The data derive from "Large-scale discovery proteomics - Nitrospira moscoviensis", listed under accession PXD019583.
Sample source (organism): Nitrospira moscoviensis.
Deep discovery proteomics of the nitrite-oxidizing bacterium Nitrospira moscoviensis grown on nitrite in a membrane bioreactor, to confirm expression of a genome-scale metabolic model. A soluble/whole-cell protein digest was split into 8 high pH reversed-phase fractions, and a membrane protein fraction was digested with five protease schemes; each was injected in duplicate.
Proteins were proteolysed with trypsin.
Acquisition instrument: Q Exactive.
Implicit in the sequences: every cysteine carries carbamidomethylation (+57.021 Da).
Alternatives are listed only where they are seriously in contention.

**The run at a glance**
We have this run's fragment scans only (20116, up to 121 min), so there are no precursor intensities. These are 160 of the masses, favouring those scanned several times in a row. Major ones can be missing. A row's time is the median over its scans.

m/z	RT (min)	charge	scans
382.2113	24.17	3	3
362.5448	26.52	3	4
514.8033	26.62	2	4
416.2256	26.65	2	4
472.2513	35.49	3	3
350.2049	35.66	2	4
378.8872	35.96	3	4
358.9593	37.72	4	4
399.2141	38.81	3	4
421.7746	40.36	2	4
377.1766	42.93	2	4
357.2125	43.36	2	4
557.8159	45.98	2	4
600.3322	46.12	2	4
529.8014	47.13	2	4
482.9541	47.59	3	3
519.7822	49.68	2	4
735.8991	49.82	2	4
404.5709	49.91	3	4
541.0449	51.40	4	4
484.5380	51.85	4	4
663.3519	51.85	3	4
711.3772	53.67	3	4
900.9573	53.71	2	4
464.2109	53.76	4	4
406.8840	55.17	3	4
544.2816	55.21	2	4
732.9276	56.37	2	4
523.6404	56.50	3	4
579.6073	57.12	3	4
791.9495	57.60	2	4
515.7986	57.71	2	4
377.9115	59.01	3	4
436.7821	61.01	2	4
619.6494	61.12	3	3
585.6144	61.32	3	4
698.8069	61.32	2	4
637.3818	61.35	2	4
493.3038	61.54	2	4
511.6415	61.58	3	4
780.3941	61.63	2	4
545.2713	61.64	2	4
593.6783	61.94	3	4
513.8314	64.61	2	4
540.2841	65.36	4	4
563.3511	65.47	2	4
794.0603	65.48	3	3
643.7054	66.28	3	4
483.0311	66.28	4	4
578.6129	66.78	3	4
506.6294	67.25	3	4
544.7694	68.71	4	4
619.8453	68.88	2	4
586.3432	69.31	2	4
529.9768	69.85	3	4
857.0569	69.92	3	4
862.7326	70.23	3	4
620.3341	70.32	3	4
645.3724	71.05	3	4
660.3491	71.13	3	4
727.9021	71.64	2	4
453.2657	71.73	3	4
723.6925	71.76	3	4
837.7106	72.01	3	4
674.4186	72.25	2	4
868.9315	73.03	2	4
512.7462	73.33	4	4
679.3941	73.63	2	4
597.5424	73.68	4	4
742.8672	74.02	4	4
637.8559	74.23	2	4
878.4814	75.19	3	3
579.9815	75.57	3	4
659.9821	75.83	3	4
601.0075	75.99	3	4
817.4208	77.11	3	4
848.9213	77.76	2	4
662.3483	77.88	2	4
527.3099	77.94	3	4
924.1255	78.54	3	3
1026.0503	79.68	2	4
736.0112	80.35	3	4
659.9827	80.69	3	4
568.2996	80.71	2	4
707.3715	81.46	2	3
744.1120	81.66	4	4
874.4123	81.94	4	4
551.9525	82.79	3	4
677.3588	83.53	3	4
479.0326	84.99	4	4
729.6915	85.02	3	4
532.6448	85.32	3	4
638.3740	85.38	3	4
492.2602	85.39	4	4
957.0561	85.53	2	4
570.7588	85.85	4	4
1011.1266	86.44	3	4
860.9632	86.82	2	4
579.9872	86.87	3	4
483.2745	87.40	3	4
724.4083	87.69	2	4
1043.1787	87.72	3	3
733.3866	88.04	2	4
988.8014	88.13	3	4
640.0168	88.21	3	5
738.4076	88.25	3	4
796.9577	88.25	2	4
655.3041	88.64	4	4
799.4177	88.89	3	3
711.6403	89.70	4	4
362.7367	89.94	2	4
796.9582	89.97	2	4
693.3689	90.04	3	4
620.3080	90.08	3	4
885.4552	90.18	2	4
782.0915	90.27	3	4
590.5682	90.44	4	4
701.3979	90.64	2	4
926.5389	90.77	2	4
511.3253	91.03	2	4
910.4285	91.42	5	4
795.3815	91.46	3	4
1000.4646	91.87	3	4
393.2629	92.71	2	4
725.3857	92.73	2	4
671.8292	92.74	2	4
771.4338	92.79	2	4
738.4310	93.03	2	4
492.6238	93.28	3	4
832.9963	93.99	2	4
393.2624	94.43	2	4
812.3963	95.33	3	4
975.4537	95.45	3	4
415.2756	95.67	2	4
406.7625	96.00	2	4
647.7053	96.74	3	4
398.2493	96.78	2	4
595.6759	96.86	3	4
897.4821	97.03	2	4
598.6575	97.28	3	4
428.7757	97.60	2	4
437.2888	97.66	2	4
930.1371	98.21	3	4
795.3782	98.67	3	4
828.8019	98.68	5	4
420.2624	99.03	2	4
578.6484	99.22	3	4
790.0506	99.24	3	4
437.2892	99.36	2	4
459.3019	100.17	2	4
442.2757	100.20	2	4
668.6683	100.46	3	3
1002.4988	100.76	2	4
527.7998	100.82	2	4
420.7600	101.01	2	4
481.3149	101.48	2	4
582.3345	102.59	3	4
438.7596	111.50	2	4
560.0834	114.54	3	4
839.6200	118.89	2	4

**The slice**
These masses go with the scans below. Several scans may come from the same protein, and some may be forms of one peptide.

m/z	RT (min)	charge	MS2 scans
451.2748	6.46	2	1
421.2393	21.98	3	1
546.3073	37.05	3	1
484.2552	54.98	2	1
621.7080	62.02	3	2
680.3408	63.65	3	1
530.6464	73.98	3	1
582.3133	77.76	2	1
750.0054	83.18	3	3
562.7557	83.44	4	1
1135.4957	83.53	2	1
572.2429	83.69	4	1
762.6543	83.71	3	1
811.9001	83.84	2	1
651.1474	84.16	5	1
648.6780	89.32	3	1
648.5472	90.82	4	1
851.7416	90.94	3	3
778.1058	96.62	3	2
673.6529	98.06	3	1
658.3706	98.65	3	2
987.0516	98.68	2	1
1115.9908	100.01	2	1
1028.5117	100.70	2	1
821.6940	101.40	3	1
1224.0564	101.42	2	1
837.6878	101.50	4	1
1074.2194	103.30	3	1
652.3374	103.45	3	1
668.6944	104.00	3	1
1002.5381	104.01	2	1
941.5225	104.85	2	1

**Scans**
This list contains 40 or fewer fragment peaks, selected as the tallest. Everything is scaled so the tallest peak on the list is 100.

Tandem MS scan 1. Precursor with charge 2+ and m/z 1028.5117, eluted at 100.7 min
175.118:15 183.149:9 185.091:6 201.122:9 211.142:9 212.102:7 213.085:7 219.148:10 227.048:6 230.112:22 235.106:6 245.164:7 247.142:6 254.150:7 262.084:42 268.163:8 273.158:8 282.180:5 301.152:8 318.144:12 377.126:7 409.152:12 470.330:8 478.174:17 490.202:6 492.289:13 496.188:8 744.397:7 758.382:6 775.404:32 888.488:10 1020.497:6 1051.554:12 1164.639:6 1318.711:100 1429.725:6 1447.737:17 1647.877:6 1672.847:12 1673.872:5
Shortlist:
  TCFSIEPGIYLPGEFGIR	0.99
Peak assignments:
ion	m/z
y12	1318.711
b2	262.084
y7	775.404
y13	1447.737
b4-H2O	478.174
y1	175.118
y4	492.289
y9	1051.554
b3	409.152
y8	888.488
int(LP-CO)	183.149
int(SI)	201.122
int(LP)	211.142
b4	496.188
int(PGI)	268.163
y7-NH3	758.382
int(FS)	235.106
y13-H2O	1429.725
y10	1164.639
y15	1647.877

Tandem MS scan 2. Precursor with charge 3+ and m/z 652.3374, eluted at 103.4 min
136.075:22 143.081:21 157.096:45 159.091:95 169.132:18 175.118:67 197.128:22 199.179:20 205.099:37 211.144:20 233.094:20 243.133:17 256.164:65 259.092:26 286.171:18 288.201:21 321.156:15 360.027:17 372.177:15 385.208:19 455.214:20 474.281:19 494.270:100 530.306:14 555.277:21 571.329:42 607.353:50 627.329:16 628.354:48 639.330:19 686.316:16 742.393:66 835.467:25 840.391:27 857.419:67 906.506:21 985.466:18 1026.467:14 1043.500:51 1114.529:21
Shortlist:
  AALIEELTAWDNGPWLR	0.99
Peak assignments:
ion	m/z
immonium W	159.091
y7	857.419
y1	175.118
y6	742.393
b3	256.164
y8	1043.500
y5	628.354
y4	571.329
y7-NH3	840.391
int(EE)	259.092
b2	143.081
y9	1114.529
y2	288.201
y3	474.281
y4^2	286.171
int(IE)	243.133
b6	627.329
int(IEE)	372.177
y8-NH3	1026.467

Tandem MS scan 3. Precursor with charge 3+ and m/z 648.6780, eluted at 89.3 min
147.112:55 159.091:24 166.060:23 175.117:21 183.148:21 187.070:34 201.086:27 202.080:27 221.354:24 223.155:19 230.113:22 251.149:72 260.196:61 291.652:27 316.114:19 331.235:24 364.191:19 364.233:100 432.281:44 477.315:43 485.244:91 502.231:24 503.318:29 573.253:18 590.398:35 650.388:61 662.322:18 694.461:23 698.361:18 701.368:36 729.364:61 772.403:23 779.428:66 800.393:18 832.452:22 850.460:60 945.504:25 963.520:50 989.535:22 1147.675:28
Shortlist:
  IHLLLGDSNMAEFATALK	0.99
Peak assignments:
ion	m/z
b3	364.233
b2	251.149
y7	779.428
y2	260.196
y6	650.388
y8	850.460
y1	147.112
b9	963.520
y4	432.281
b4	477.315
b5	590.398
y5	503.318
int(SN)	202.080
int(AE)	201.086
b9-H2O	945.504
y3	331.235
y8-H2O	832.452
a2	223.155

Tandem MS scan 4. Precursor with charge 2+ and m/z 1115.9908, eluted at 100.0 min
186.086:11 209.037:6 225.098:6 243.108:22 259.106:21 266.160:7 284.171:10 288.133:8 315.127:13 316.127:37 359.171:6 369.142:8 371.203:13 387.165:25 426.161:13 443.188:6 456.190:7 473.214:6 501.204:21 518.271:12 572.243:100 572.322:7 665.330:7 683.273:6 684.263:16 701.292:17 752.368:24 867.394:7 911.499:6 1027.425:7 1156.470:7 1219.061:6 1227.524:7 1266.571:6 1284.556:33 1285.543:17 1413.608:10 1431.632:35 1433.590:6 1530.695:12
Shortlist:
  FQ[Ammonia-loss]GANAEVFGISCDSFFSHK	0.75
Peak assignments:
ion	m/z
b6	572.243
b3	316.127
y12	1431.632
y11	1284.556
b4	387.165
y6	752.368
int(GAN)	243.108
b2	259.106
b5	501.204
b7	701.292
b7-NH3	684.263
y3	371.203
int(NAE)	315.127
y13	1530.695
y4	518.271
int(AN)	186.086
y12-H2O	1413.608
y2	284.171
a3	288.133
y5	665.330
y7	867.394
y8	1027.425
y2-H2O	266.160
y10	1227.524
a5	473.214
b7-H2O	683.273
int(SH)	225.098
a4	359.171

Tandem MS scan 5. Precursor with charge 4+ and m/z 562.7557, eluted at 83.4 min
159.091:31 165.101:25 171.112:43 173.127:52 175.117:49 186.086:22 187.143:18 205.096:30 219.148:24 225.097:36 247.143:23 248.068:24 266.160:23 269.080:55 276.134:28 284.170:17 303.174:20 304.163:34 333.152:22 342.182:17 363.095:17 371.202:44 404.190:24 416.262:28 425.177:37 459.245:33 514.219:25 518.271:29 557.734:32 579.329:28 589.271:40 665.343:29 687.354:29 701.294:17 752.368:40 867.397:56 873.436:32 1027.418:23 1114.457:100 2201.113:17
Shortlist:
  FQGANAEVFGISCDSFFSHK	0.99
Peak assignments:
ion	m/z
y9	1114.457
y7	867.397
y3	371.202
int(GI)	171.112
y6	752.368
b6	589.271
int(SH)	225.097
int(VFG)	304.163
y9^2	557.734
int(FG)	205.096
y5	665.343
y4	518.271
b2	276.134
y8^2	514.219
b4	404.190
int(SC)	248.068
int(VF-CO)	219.148
int(VF)	247.143
y2-H2O	266.160
y8	1027.418
int(QG)	186.086
b3	333.152
b7-NH3	701.294
int(SCD)	363.095
y2	284.170

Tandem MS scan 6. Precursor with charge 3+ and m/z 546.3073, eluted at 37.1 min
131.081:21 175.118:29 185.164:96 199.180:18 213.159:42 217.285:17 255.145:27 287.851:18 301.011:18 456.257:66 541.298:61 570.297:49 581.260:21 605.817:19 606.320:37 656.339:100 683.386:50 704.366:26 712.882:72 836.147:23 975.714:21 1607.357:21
Shortlist:
  VLLTEASAHLRPSSR	0.90
Peak assignments:
ion	m/z
y12^2	656.339
a2	185.164
y13^2	712.882
y10^2	541.298
b2	213.159
y1	175.118
y13-NH3^2	704.366
y11^2	605.817

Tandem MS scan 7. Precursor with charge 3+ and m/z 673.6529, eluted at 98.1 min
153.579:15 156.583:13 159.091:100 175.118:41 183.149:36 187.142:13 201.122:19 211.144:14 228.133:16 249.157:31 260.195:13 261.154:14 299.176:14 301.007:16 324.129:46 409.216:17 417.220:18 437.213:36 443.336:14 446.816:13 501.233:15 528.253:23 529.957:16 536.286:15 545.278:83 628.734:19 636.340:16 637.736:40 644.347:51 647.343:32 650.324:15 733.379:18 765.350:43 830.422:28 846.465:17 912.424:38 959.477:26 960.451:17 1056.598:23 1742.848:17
Shortlist:
  ADHIVNDFFEWVQQNR at M+1	0.99
Peak assignments:
ion	m/z
immonium W	159.091
y4	545.278
y5	644.347
b3	324.129
b7	765.350
y1	175.118
b8	912.424
b4	437.213
y6	830.422
y7	959.477
y4-NH3	528.253
y3	417.220
a4	409.216
int(VQ)	228.133
b6	650.324
b5	536.286

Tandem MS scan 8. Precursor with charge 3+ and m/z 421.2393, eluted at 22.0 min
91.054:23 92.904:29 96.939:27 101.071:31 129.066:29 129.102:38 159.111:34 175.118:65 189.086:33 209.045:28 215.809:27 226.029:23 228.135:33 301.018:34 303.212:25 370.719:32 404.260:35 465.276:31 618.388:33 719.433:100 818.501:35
Shortlist:
  VSEQVTTLTKR	0.99
Peak assignments:
ion	m/z
y6	719.433
y1	175.118
y7	818.501
y3	404.260
a2	159.111
y5	618.388
y8-NH3^2	465.276
immonium Q	101.071
y2	303.212

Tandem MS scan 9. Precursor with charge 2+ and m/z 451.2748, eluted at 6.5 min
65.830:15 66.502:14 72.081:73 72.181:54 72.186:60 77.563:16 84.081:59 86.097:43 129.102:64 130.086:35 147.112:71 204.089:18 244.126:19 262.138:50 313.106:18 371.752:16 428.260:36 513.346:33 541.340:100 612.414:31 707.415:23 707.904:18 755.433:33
Shortlist:
  RATVIVDK	0.99
Peak assignments:
ion	m/z
b5	541.340
immonium V	72.081
y1	147.112
y1-H2O	129.102
immonium K-NH3	84.081
y2	262.138
immonium L/I	86.097
b4	428.260
y1-NH3	130.086
a5	513.346
b7	755.433
y2-H2O	244.126

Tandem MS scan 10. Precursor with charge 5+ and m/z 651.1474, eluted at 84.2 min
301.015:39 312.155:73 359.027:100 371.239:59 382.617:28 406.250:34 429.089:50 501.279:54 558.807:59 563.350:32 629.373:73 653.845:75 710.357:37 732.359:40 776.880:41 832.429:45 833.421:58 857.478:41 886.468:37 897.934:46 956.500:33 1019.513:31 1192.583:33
Shortlist:
  VALAHLLLSNPDVLMLDEPTNHLDKPTQR at M+1	0.55
  VALAHLLLSN[Deamidated]PDVLMLDEPTNHLDKPTQR	0.05
Peak assignments for the leading candidate:
ion	m/z
y11^2	653.845
y5	629.373
int(PDV)	312.155
y4	501.279
y15^2	897.934
y14^2	832.429
y7	857.478

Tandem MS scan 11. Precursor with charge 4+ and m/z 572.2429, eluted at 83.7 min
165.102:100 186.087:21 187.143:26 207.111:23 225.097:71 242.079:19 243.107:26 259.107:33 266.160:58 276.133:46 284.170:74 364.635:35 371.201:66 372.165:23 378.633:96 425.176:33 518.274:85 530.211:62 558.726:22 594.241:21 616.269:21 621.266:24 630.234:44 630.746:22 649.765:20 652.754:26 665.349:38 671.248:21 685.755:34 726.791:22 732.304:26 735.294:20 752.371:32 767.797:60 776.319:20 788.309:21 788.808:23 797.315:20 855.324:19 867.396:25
Shortlist:
  FQGANAEVFGISCDSFFSHK plus a calcium ion in place of two protons (+37.947 Da), site not determined	0.40
Peak assignments:
ion	m/z
y4	518.274
y2	284.170
y3	371.201
y2-H2O	266.160
b2	276.133
y5	665.349
b2-NH3	259.107
y6	752.371
int(GAN)	243.107
y7	867.396
y9^3	372.165
b8	855.324

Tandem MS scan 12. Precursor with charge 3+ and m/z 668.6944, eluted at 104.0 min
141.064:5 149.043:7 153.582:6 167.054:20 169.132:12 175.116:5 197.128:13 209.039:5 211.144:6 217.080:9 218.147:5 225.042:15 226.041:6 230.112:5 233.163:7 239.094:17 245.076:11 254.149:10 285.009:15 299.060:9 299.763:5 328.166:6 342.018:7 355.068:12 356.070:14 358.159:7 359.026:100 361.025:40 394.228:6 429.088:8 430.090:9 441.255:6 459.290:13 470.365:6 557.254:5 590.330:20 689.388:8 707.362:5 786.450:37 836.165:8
Shortlist:
  GTLFLDEISELPVMLQAK	0.90
Peak assignments:
ion	m/z
y7	786.450
y5	590.330
y4	459.290
b3-H2O	254.149
b2-H2O	141.064
y2	218.147

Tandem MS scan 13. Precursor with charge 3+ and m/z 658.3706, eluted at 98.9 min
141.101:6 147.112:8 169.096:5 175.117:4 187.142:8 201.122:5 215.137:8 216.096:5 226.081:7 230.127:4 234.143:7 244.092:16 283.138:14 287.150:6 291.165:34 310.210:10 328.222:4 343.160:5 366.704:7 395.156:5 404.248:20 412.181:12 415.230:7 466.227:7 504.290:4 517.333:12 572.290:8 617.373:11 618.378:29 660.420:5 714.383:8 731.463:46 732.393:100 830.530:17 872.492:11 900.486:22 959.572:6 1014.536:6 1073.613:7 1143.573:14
Shortlist:
  FRVTLDPANEVLTLIGSK	0.99
Peak assignments:
ion	m/z
b6	732.393
y7	731.463
y3	291.165
y6	618.378
b8	900.486
y4	404.248
y8	830.530
int(NE)	244.092
b10	1143.573
int(PAN)	283.138
int(PANE)	412.181
y5	517.333
b5	617.373
a8	872.492
int(LTL-H2O)	310.210
int(TL)	215.137
y1	147.112
int(TL-CO)	187.142
b10^2	572.290
b6-H2O	714.383
int(NE-H2O)	226.081
y2	234.143
y10	1073.613
b7^2	415.230
b6^2	366.704
b9	1014.536
y9	959.572
int(PA-CO)	141.101
b2-NH3	287.150
int(NE-CO)	216.096
int(VT)	201.122
int(PA)	169.096
int(NEV)	343.160
b4	504.290
int(LTL)	328.222

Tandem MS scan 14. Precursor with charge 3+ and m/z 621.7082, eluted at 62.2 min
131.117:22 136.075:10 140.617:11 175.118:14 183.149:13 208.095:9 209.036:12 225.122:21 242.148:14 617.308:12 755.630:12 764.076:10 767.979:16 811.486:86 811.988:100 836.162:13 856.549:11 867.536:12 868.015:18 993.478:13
Shortlist:
  IQSSGARPPIVVTLAVVR	0.60
Peak assignments:
ion	m/z
y16^2 13C	811.988
y16^2	811.486
b2-NH3	225.122
y1	175.118
b2	242.148
y8	856.549

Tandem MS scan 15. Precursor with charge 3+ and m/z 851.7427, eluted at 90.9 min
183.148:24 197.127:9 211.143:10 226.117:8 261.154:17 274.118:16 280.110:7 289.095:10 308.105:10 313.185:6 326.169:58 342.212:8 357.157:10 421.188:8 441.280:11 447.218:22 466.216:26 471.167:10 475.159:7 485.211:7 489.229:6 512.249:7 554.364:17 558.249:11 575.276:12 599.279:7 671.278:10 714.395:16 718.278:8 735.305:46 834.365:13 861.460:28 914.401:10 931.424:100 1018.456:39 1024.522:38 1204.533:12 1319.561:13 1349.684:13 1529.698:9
Shortlist:
  KNVVLCFYPLDWSPVCQGENK	0.99
Peak assignments:
ion	m/z
y8	931.424
int(PLD)	326.169
y6	735.305
y9	1018.456
b8	1024.522
b7	861.460
y8^2	466.216
int(PL-CO)	183.148
y4	447.218
y2	261.154
b5	554.364
b6	714.395
int(LC)	274.118
b11	1349.684
y7	834.365
y11	1319.561
y5	575.276
y10	1204.533
b4	441.280
y5-NH3	558.249
int(CQ)	289.095
int(CFY)	471.167
y8-NH3	914.401
int(PVC)	357.157
int(PL)	211.143
int(PVCQGE)	671.278
int(CF)	308.105
y13	1529.698
int(PV)	197.127
b2-NH3	226.117
int(LCF)	421.188
b3	342.212
y6-NH3	718.278
int(CQGE)	475.159
int(CF-CO)	280.110
int(PLDW)	512.249
int(PLDWS)	599.279
int(NVV)	313.185
int(YPLD)	489.229

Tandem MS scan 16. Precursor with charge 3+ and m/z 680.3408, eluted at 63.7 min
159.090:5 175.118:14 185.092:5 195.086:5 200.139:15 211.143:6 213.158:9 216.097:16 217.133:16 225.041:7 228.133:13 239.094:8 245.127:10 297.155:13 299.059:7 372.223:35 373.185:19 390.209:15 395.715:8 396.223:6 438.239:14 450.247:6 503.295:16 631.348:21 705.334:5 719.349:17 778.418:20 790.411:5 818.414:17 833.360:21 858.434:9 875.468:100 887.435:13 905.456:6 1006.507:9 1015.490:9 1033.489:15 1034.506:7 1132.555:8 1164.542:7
Shortlist:
  AAIGHGPDVSQMPFQLSQR	0.99
Peak assignments:
ion	m/z
y7	875.468
y5	631.348
y6	778.418
y3-NH3	373.185
b9	818.414
b8	719.349
int(SQ)	216.097
y4	503.295
b11	1033.489
y3	390.209
y1	175.118
y7^2	438.239
b10-H2O	887.435
b6-H2O^2	245.127
y7-NH3	858.434
y8	1006.507
b11-H2O	1015.490
b12	1164.542
b10	905.456
b5	450.247
int(GH)	195.086

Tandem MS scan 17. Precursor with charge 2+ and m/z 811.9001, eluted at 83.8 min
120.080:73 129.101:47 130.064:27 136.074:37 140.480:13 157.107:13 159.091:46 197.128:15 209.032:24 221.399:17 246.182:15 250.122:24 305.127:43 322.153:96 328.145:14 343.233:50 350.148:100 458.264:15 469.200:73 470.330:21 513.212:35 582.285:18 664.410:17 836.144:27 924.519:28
Shortlist:
  WYYWIPAQGDPVK	0.99
Peak assignments:
ion	m/z
b2	350.148
a2	322.153
y3	343.233
y1-H2O	129.101
immonium W	159.091
immonium Y	136.074
b3	513.212
y9	924.519
y4	458.264
int(PV)	197.128
y2	246.182

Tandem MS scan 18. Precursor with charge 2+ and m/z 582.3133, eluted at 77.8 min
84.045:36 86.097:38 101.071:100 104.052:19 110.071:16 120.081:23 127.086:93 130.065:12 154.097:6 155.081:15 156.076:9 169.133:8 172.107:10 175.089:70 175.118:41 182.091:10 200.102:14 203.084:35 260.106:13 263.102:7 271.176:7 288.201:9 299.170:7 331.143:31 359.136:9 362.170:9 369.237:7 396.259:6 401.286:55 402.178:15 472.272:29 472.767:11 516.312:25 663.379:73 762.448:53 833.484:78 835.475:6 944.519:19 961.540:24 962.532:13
Shortlist:
  AMQAVFDLIR	0.99
Peak assignments:
ion	m/z
immonium Q	101.071
y7	833.484
y5	663.379
a2	175.089
y3	401.286
y6	762.448
y1	175.118
immonium L/I	86.097
immonium Q-NH3	84.045
b2	203.084
b3	331.143
y8-H2O^2	472.272
y4	516.312
y8	961.540
immonium F	120.081
y8-NH3	944.519
immonium M	104.052
b4	402.178
int(QA)	200.102
int(MQ)	260.106
int(QA-CO)	172.107
y2	288.201
int(VFD)	362.170
int(QAV)	299.170
y2-NH3	271.176
int(FD)	263.102

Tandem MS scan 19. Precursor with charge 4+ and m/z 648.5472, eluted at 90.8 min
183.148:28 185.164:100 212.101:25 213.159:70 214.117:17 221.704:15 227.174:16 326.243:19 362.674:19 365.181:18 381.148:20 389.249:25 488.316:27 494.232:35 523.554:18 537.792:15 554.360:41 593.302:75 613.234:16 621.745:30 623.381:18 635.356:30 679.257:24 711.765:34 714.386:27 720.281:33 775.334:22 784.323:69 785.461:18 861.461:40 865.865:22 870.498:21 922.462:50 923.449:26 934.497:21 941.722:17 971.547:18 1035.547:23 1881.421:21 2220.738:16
Shortlist:
  KNVVLCFYPLDWSPVCQGENK with a calcium ion in place of two protons (+37.947 Da) (unlocalised)	0.40
Peak assignments:
ion	m/z
y13^2	784.323
b5	554.360
b7	861.461
y10^2	621.745
b6	714.386
y11^2	679.257
y13-H2O^2	775.334
y14^2	865.865
y5	613.234

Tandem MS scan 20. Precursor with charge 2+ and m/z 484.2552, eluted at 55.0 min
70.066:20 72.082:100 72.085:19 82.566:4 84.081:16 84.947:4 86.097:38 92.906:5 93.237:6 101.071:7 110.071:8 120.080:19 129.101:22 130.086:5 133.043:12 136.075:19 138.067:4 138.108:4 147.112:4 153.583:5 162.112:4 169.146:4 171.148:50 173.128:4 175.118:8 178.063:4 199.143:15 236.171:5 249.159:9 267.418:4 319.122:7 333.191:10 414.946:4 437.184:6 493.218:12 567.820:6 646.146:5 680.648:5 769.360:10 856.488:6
Shortlist:
  VVYLCWK	0.98
Peak assignments:
ion	m/z
immonium V	72.082
a2	171.148
immonium L/I	86.097
y1-H2O	129.101
immonium Y	136.075
immonium K-NH3	84.081
b2	199.143
immonium C(cam)	133.043
y3	493.218
y5	769.360
y2	333.191
int(YLC)	437.184
y1-NH3	130.086
y1	147.112

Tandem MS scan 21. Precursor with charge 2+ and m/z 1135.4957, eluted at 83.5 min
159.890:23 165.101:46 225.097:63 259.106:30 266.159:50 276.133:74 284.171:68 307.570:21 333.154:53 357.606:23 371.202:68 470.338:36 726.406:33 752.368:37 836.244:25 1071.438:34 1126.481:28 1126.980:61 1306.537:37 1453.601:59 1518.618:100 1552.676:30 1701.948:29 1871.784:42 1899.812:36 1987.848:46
Shortlist:
  FQGANAEVFGISCDSFFSHK with a sodium ion in place of a proton (+21.982 Da) (unlocalised)	0.40
Peak assignments:
ion	m/z
b14	1518.618
b2	276.133
y3	371.202
y2	284.171
int(SH)	225.097
parent-NH3^2	1126.980
y12	1453.601
b3	333.154
y2-H2O	266.159
y11	1306.537
y6	752.368
b2-NH3	259.106
y13	1552.676
parent-H2O^2	1126.481

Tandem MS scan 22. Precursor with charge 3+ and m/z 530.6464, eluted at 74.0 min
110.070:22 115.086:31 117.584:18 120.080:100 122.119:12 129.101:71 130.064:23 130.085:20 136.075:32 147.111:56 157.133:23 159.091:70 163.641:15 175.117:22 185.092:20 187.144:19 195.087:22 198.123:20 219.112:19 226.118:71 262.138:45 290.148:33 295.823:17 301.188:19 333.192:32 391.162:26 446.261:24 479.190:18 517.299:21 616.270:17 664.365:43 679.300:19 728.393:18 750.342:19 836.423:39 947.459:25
Shortlist:
  IKTLPPYLFAAIDK	0.90
Peak assignments:
ion	m/z
immonium F	120.080
y1-H2O	129.101
y1	147.111
y2	262.138
y6	664.365
int(FAA)	290.148
immonium Y	136.075
y4	446.261
y5	517.299
y1-NH3	130.085

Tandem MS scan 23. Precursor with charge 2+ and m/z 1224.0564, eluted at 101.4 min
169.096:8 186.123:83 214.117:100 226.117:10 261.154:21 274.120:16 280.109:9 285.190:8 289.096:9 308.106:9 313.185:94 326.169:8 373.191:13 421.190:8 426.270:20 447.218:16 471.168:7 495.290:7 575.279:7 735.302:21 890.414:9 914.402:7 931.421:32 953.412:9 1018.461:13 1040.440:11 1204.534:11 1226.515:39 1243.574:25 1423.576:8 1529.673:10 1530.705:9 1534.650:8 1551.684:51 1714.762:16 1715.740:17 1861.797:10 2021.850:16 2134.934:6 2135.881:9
Against scan 15, this peptide measures about 106.11 Da lighter. Shared peaks include that scan's y2, y4, y5, y6, y8, y9 and y10. Shifted by that mass: scan 15's b11 to 1243.574 (b10 here).
Shortlist:
  NVVLCFYPLDWSPVCQGENK with a sodium ion in place of a proton (+21.982 Da); the site is not settled	0.90
Peak assignments:
ion	m/z
b2	214.117
b3	313.185
a2	186.123
y13	1551.684
y8	931.421
b10	1243.574
y2	261.154
y6	735.302
b4	426.270
int(LC)	274.120
y14	1714.762
y16	2021.850
y4	447.218
int(VLC)	373.191
y9	1018.461
y10	1204.534
y15	1861.797
int(CQ)	289.096
int(CF)	308.106
int(CF-CO)	280.109
int(LCF)	421.190
y13-NH3	1534.650
a3	285.190
int(CFY)	471.168
y8-NH3	914.402
y5	575.279
y17	2134.934

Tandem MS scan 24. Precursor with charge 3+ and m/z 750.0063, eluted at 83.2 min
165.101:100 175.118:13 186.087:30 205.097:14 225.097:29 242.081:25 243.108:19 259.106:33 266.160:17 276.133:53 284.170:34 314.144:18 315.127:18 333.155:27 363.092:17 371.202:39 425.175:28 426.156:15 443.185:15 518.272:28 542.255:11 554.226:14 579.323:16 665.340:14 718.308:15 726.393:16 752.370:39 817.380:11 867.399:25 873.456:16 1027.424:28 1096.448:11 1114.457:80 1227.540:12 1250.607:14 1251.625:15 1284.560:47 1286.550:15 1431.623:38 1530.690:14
The same neutral mass as scan 5, at another charge and at about the same time. Recurring here: scan 5's y2, y3, y4, y5, y6, y7, y8 and y9.
Shortlist:
  FQGANAEVFGISCDSFFSHK	0.99
Peak assignments:
ion	m/z
y9	1114.457
b2	276.133
y11	1284.560
y3	371.202
y6	752.370
y12	1431.623
y2	284.170
b2-NH3	259.106
int(QG)	186.087
int(SH)	225.097
y8	1027.424
y4	518.272
b3	333.155
y7	867.399
int(GAN)	243.108
int(NAE)	315.127
int(GANA)	314.144
int(SCD)	363.092
y2-H2O	266.160
b7	718.308
y5	665.340
int(FG)	205.097
y13	1530.690
y10	1227.540
y9-H2O	1096.448
b8	817.380

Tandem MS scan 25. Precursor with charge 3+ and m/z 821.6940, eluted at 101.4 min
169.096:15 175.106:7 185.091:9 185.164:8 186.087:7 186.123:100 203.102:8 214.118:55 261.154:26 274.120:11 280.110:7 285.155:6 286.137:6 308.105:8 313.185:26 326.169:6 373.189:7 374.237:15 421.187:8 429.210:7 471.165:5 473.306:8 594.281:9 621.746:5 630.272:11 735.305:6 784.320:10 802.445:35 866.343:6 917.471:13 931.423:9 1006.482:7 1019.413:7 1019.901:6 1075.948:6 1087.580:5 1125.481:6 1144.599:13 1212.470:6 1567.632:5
Shortlist:
  NVVLCFYPLDWSPVCQGENK + a calcium ion in place of two protons (+37.947 Da) (site open)	0.40
Peak assignments:
ion	m/z
a2	186.123
b2	214.118
y2	261.154
b3	313.185
int(LC)	274.120
y13^2	784.320
y8	931.423
int(SP)	185.091
int(CF)	308.105
int(LCF)	421.187
int(VLC)	373.189
int(QG)	186.087
int(CF-CO)	280.110
y4-H2O	429.210
y16^2	1019.413
y6	735.305
y18^2	1125.481
y17^2	1075.948
int(CFY)	471.165
y13	1567.632

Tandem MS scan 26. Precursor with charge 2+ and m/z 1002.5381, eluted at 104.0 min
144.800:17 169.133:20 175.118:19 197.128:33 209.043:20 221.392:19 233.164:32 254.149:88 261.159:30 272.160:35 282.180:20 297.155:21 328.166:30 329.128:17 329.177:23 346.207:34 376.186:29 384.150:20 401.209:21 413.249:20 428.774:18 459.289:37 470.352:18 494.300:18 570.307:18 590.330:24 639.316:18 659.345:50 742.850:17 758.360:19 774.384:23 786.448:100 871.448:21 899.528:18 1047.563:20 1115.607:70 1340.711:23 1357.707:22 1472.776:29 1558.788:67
The same neutral mass as scan 12, at another charge and at about the same time. The peaks in common include that scan's y4, y5 and y7.
Shortlist:
  GTLFLDEISELPVMLQAK	0.90
Peak assignments:
ion	m/z
y7	786.448
b3-H2O	254.149
y10	1115.607
y4	459.289
b3	272.160
y3	346.207
int(PV)	197.128
int(LF-CO)	233.164
int(LF)	261.159
int(PVM)	328.166
int(FLD)	376.186
y5	590.330
y3-NH3	329.177
y12-NH3	1340.711
b8-H2O	871.448
int(PV-CO)	169.133
b7-H2O	758.360
y8	899.528

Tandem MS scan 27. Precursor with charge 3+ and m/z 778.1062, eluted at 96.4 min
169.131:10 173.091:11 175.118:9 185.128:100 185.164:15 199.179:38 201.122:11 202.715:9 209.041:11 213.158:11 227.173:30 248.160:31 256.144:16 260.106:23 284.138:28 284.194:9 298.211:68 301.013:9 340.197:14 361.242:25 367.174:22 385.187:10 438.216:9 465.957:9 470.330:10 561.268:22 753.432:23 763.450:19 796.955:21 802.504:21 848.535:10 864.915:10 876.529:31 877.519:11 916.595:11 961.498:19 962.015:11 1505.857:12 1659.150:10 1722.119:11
Shortlist:
  AILIVDDSPDQHLLLQSILTK	0.90
Peak assignments:
ion	m/z
b2	185.128
b3	298.211
int(IL-CO)	199.179
y2	248.160
int(IL)	227.173
y3	361.242
y13^2	753.432
y7	802.504
y14^2	796.955
y17^2	961.498
int(IV-CO)	185.164
y13	1505.857
int(IV)	213.158
int(SI)	201.122

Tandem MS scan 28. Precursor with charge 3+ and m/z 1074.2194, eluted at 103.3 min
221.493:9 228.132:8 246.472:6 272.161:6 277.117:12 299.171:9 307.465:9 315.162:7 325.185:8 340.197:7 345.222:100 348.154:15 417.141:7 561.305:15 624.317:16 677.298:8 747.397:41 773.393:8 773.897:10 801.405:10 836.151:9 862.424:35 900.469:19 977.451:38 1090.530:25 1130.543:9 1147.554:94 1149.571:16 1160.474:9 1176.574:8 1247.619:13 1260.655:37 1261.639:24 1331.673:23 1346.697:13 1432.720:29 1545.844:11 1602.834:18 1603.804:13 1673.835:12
Shortlist:
  VKSNLDSGVFEAVQAAGITALGLDDSVTDGIR at M+2	0.95
Peak assignments:
ion	m/z
y3	345.222
y11	1147.554
y7	747.397
y9	977.451
y12	1260.655
y8	862.424
y14	1432.720
y10	1090.530
y13	1331.673
b9	900.469
y16	1602.834
b12^2	624.317
y5	561.305
int(FEA)	348.154
b13	1346.697
b12	1247.619
int(FE)	277.117
b17	1673.835
b8	801.405
b15^2 13C	773.897
y11-NH3	1130.543
int(AVQ)	299.171
b15^2	773.393
b11	1176.574
int(NL)	228.132
int(SNL)	315.162
int(GIT)	272.161

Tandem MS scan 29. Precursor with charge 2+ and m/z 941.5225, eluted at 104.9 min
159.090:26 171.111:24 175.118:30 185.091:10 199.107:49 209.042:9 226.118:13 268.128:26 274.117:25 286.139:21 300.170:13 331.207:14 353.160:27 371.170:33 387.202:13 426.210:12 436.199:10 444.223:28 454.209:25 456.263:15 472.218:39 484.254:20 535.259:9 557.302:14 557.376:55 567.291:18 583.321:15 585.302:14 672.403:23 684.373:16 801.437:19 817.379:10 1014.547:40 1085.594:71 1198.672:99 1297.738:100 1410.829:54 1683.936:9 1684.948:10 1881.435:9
Shortlist:
  TPSWIVLANVEDLLGVR	0.99
Peak assignments:
ion	m/z
y12	1297.738
y11	1198.672
y10	1085.594
y5	557.376
y13	1410.829
b2	199.107
y9	1014.547
b4	472.218
int(PSW)	371.170
y1	175.118
a4	444.223
int(PSW-H2O)	353.160
b3-H2O	268.128
immonium W	159.090
int(SW)	274.117
b4-H2O	454.209
a2	171.111
y6	672.403
b3	286.139
int(PSWI)	484.254
y7	801.437
b5-H2O	567.291
b6	684.373
int(PSWIV)	583.321
b5	585.302
y3	331.207
a5	557.302
int(SWI)	387.202
int(WI)	300.170
y15 13C	1684.948
int(PS)	185.091
y15	1683.936

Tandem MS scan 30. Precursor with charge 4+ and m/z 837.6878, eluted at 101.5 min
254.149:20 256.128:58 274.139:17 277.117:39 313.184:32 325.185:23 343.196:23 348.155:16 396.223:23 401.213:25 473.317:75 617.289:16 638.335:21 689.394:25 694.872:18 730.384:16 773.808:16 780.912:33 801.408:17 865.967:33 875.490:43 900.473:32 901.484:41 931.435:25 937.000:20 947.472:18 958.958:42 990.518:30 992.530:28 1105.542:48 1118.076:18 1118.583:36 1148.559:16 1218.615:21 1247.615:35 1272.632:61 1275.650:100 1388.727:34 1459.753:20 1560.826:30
Shortlist:
  VKSNLDSGVFEAVQAAGITALGLDDSVTDGIRK at M+1	0.95
Peak assignments:
ion	m/z
y12	1275.650
y4	473.317
y10	1105.542
y8	875.490
y18^2	901.484
int(FE)	277.117
b12	1247.615
y13	1388.727
y17^2	865.967
y15^2	780.912
b9	900.473
int(AAGI)	313.184
y9	990.518
y15	1560.826
y20-NH3^2	992.530
b8^2	401.213
y6	689.394
int(AGIT)	343.196
y12^2	638.335
y11	1218.615
y14	1459.753
y19^2	937.000
y13^2	694.872
b8	801.408
int(FEA)	348.155
y14^2	730.384

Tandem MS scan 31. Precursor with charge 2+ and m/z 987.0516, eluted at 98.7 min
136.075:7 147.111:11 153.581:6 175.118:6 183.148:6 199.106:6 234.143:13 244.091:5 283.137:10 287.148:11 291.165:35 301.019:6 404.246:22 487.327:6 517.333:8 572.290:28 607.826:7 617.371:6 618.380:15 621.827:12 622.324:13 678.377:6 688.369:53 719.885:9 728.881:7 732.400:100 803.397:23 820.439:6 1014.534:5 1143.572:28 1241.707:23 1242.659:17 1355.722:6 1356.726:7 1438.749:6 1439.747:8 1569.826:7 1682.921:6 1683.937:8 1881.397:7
Same neutral mass as scan 13, in a different charge state and at about the same time. The peaks in common include scan 13's b10, b10^2, y1, y2, y3, y4, y5 and y6.
Shortlist:
  FRVTLDPANEVLTLIGSK	0.99
Peak assignments:
ion	m/z
b6	732.400
y3	291.165
b10^2	572.290
b10	1143.572
y12	1241.707
y4	404.246
b11	1242.659
y6	618.380
b11^2 13C	622.324
y2	234.143
b11^2	621.827
y1	147.111
b2-NH3	287.148
int(PAN)	283.137
b13-H2O^2	719.885
y5	517.333
b13-NH3	1439.747
b15 13C	1683.937
y13	1356.726
b14	1569.826
b13^2	728.881
b13-H2O	1438.749
b12^2	678.377
b12	1355.722
b15	1682.921
b5	617.371
int(NE)	244.091
b9	1014.534

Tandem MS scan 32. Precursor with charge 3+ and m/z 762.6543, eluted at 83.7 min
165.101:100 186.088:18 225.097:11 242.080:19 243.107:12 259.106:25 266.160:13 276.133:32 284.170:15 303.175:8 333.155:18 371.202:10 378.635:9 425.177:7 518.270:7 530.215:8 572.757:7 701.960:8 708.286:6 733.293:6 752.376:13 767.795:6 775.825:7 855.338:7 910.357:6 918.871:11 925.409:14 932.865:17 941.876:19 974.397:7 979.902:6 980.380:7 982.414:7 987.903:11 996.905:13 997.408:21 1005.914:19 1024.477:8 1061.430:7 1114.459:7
Shortlist:
  FQGANAEVFGISCDSFFSHK + a calcium ion in place of two protons (+37.947 Da) (site open)	0.40
Peak assignments:
ion	m/z
b2	276.133
b2-NH3	259.106
y18-NH3^2	997.408
y18^2	1005.914
y16^2	941.876
b3	333.155
y2	284.170
y6	752.376
y18-H2O^2	996.905
y2-H2O	266.160
int(GAN)	243.107
y3	371.202
b8	855.338
y9	1114.459
y4	518.270
b19-H2O^2	1061.430

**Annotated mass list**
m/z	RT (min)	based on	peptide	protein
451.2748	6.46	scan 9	RATVIVDK	bcp2
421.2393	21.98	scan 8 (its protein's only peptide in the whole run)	VSEQVTTLTKR	ihfB (rests on one peptide)
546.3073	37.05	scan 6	VLLTEASAHLRPSSR	Putative ABC-type transport system, ATPase component (A0A0K2GHL6)
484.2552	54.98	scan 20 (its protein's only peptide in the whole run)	VVYLCWK	DUF2203 domain-containing protein (A0A0K2G8G6) (rests on one peptide)
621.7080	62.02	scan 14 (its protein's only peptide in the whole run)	IQSSGARPPIVVTLAVVR (uncertain)	PilZ domain-containing protein (A0A0K2G9W6), if the peptide is right (rests on one peptide)
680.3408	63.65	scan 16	AAIGHGPDVSQMPFQLSQR	Pup--protein ligase (A0A0K2G8H4)
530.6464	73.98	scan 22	IKTLPPYLFAAIDK	dapL
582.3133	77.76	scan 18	AMQAVFDLIR	zraR
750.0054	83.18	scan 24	FQGANAEVFGISCDSFFSHK	bcp2
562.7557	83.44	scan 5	FQGANAEVFGISCDSFFSHK	bcp2
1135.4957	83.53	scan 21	FQGANAEVFGISCDSFFSHK and a sodium ion in place of a proton (+21.982 Da), position not fixed by the fragments (only a guess)	bcp2, if the peptide is right
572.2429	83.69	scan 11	FQGANAEVFGISCDSFFSHK with a calcium ion in place of two protons (+37.947 Da); the site is not settled (only a guess)	bcp2, if the peptide is right
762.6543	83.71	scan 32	FQGANAEVFGISCDSFFSHK + a calcium ion in place of two protons (+37.947 Da) (site open) (only a guess)	bcp2, if the peptide is right
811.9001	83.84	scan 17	WYYWIPAQGDPVK	Peptidase M24 (A0A0K2G6Q5)
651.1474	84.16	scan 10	VALAHLLLSNPDVLMLDEPTNHLDKPTQR at M+1 (uncertain)	Putative ABC-type transport system, ATPase component (A0A0K2GHL6), if the peptide is right
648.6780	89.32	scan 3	IHLLLGDSNMAEFATALK	Pup--protein ligase (A0A0K2G8H4)
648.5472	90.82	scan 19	KNVVLCFYPLDWSPVCQGENK, carrying a calcium ion in place of two protons (+37.947 Da) at an undetermined site (only a guess)	bcp2, if the peptide is right
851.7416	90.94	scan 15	KNVVLCFYPLDWSPVCQGENK	bcp2
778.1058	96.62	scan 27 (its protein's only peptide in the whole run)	AILIVDDSPDQHLLLQSILTK	Response regulator (A0A0K2G9E1) (rests on one peptide)
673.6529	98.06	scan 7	ADHIVNDFFEWVQQNR at M+1	Pup--protein ligase (A0A0K2G8H4)
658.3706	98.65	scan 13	FRVTLDPANEVLTLIGSK	dapL
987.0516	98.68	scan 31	FRVTLDPANEVLTLIGSK	dapL
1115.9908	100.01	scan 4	FQ[Ammonia-loss]GANAEVFGISCDSFFSHK (uncertain)	bcp2, if the peptide is right
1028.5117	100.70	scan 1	TCFSIEPGIYLPGEFGIR	Peptidase M24 (A0A0K2G6Q5)
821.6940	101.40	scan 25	NVVLCFYPLDWSPVCQGENK plus a calcium ion in place of two protons (+37.947 Da), site not determined (only a guess)	bcp2, if the peptide is right
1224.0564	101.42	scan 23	NVVLCFYPLDWSPVCQGENK, carrying a sodium ion in place of a proton (+21.982 Da) at an undetermined site	bcp2
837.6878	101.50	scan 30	VKSNLDSGVFEAVQAAGITALGLDDSVTDGIRK at M+1	dapL
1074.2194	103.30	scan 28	VKSNLDSGVFEAVQAAGITALGLDDSVTDGIR at M+2	dapL
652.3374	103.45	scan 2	AALIEELTAWDNGPWLR	malQ
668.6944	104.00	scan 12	GTLFLDEISELPVMLQAK	zraR
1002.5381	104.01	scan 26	GTLFLDEISELPVMLQAK	zraR
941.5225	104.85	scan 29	TPSWIVLANVEDLLGVR	malQ

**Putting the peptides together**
- Scans 1 and 17: 2 peptides of Peptidase M24 (NITMOv2_0188, A0A0K2G6Q5). These scans cover residues 57-69 and 359-376 of its 403 residues.
- Scans 2 and 29: 2 peptides of 4-alpha-glucanotransferase (malQ, A0A0K2G9G5). These scans cover residues 53-69 and 687-703 of its 749 residues.
- Scans 3, 7 and 16: 3 peptides of Pup--protein ligase (NITMOv2_0805, A0A0K2G8H4). These scans cover residues 189-223 and 242-259 of its 498 residues.
- Scans 5, 9, 15, 23 and 24: 4 peptides of Peroxiredoxin (bcp2, A0A0K2GIB3). These scans cover residues 36-56, 65-84 and 120-127 of its 156 residues. Scans 4, 11, 19, 21, 25 and 32 may belong here too.
- Scans 12, 18 and 26: 2 peptides of Transcriptional regulatory protein ZraR (zraR, A0A0K2GHG5). These scans cover residues 154-163 and 242-259 of its 459 residues.
- Scans 13, 22, 28, 30 and 31: 4 peptides of Aminotransferase (dapL, A0A0K2G7A0). These scans cover residues 12-25, 90-107 and 268-300 of its 391 residues.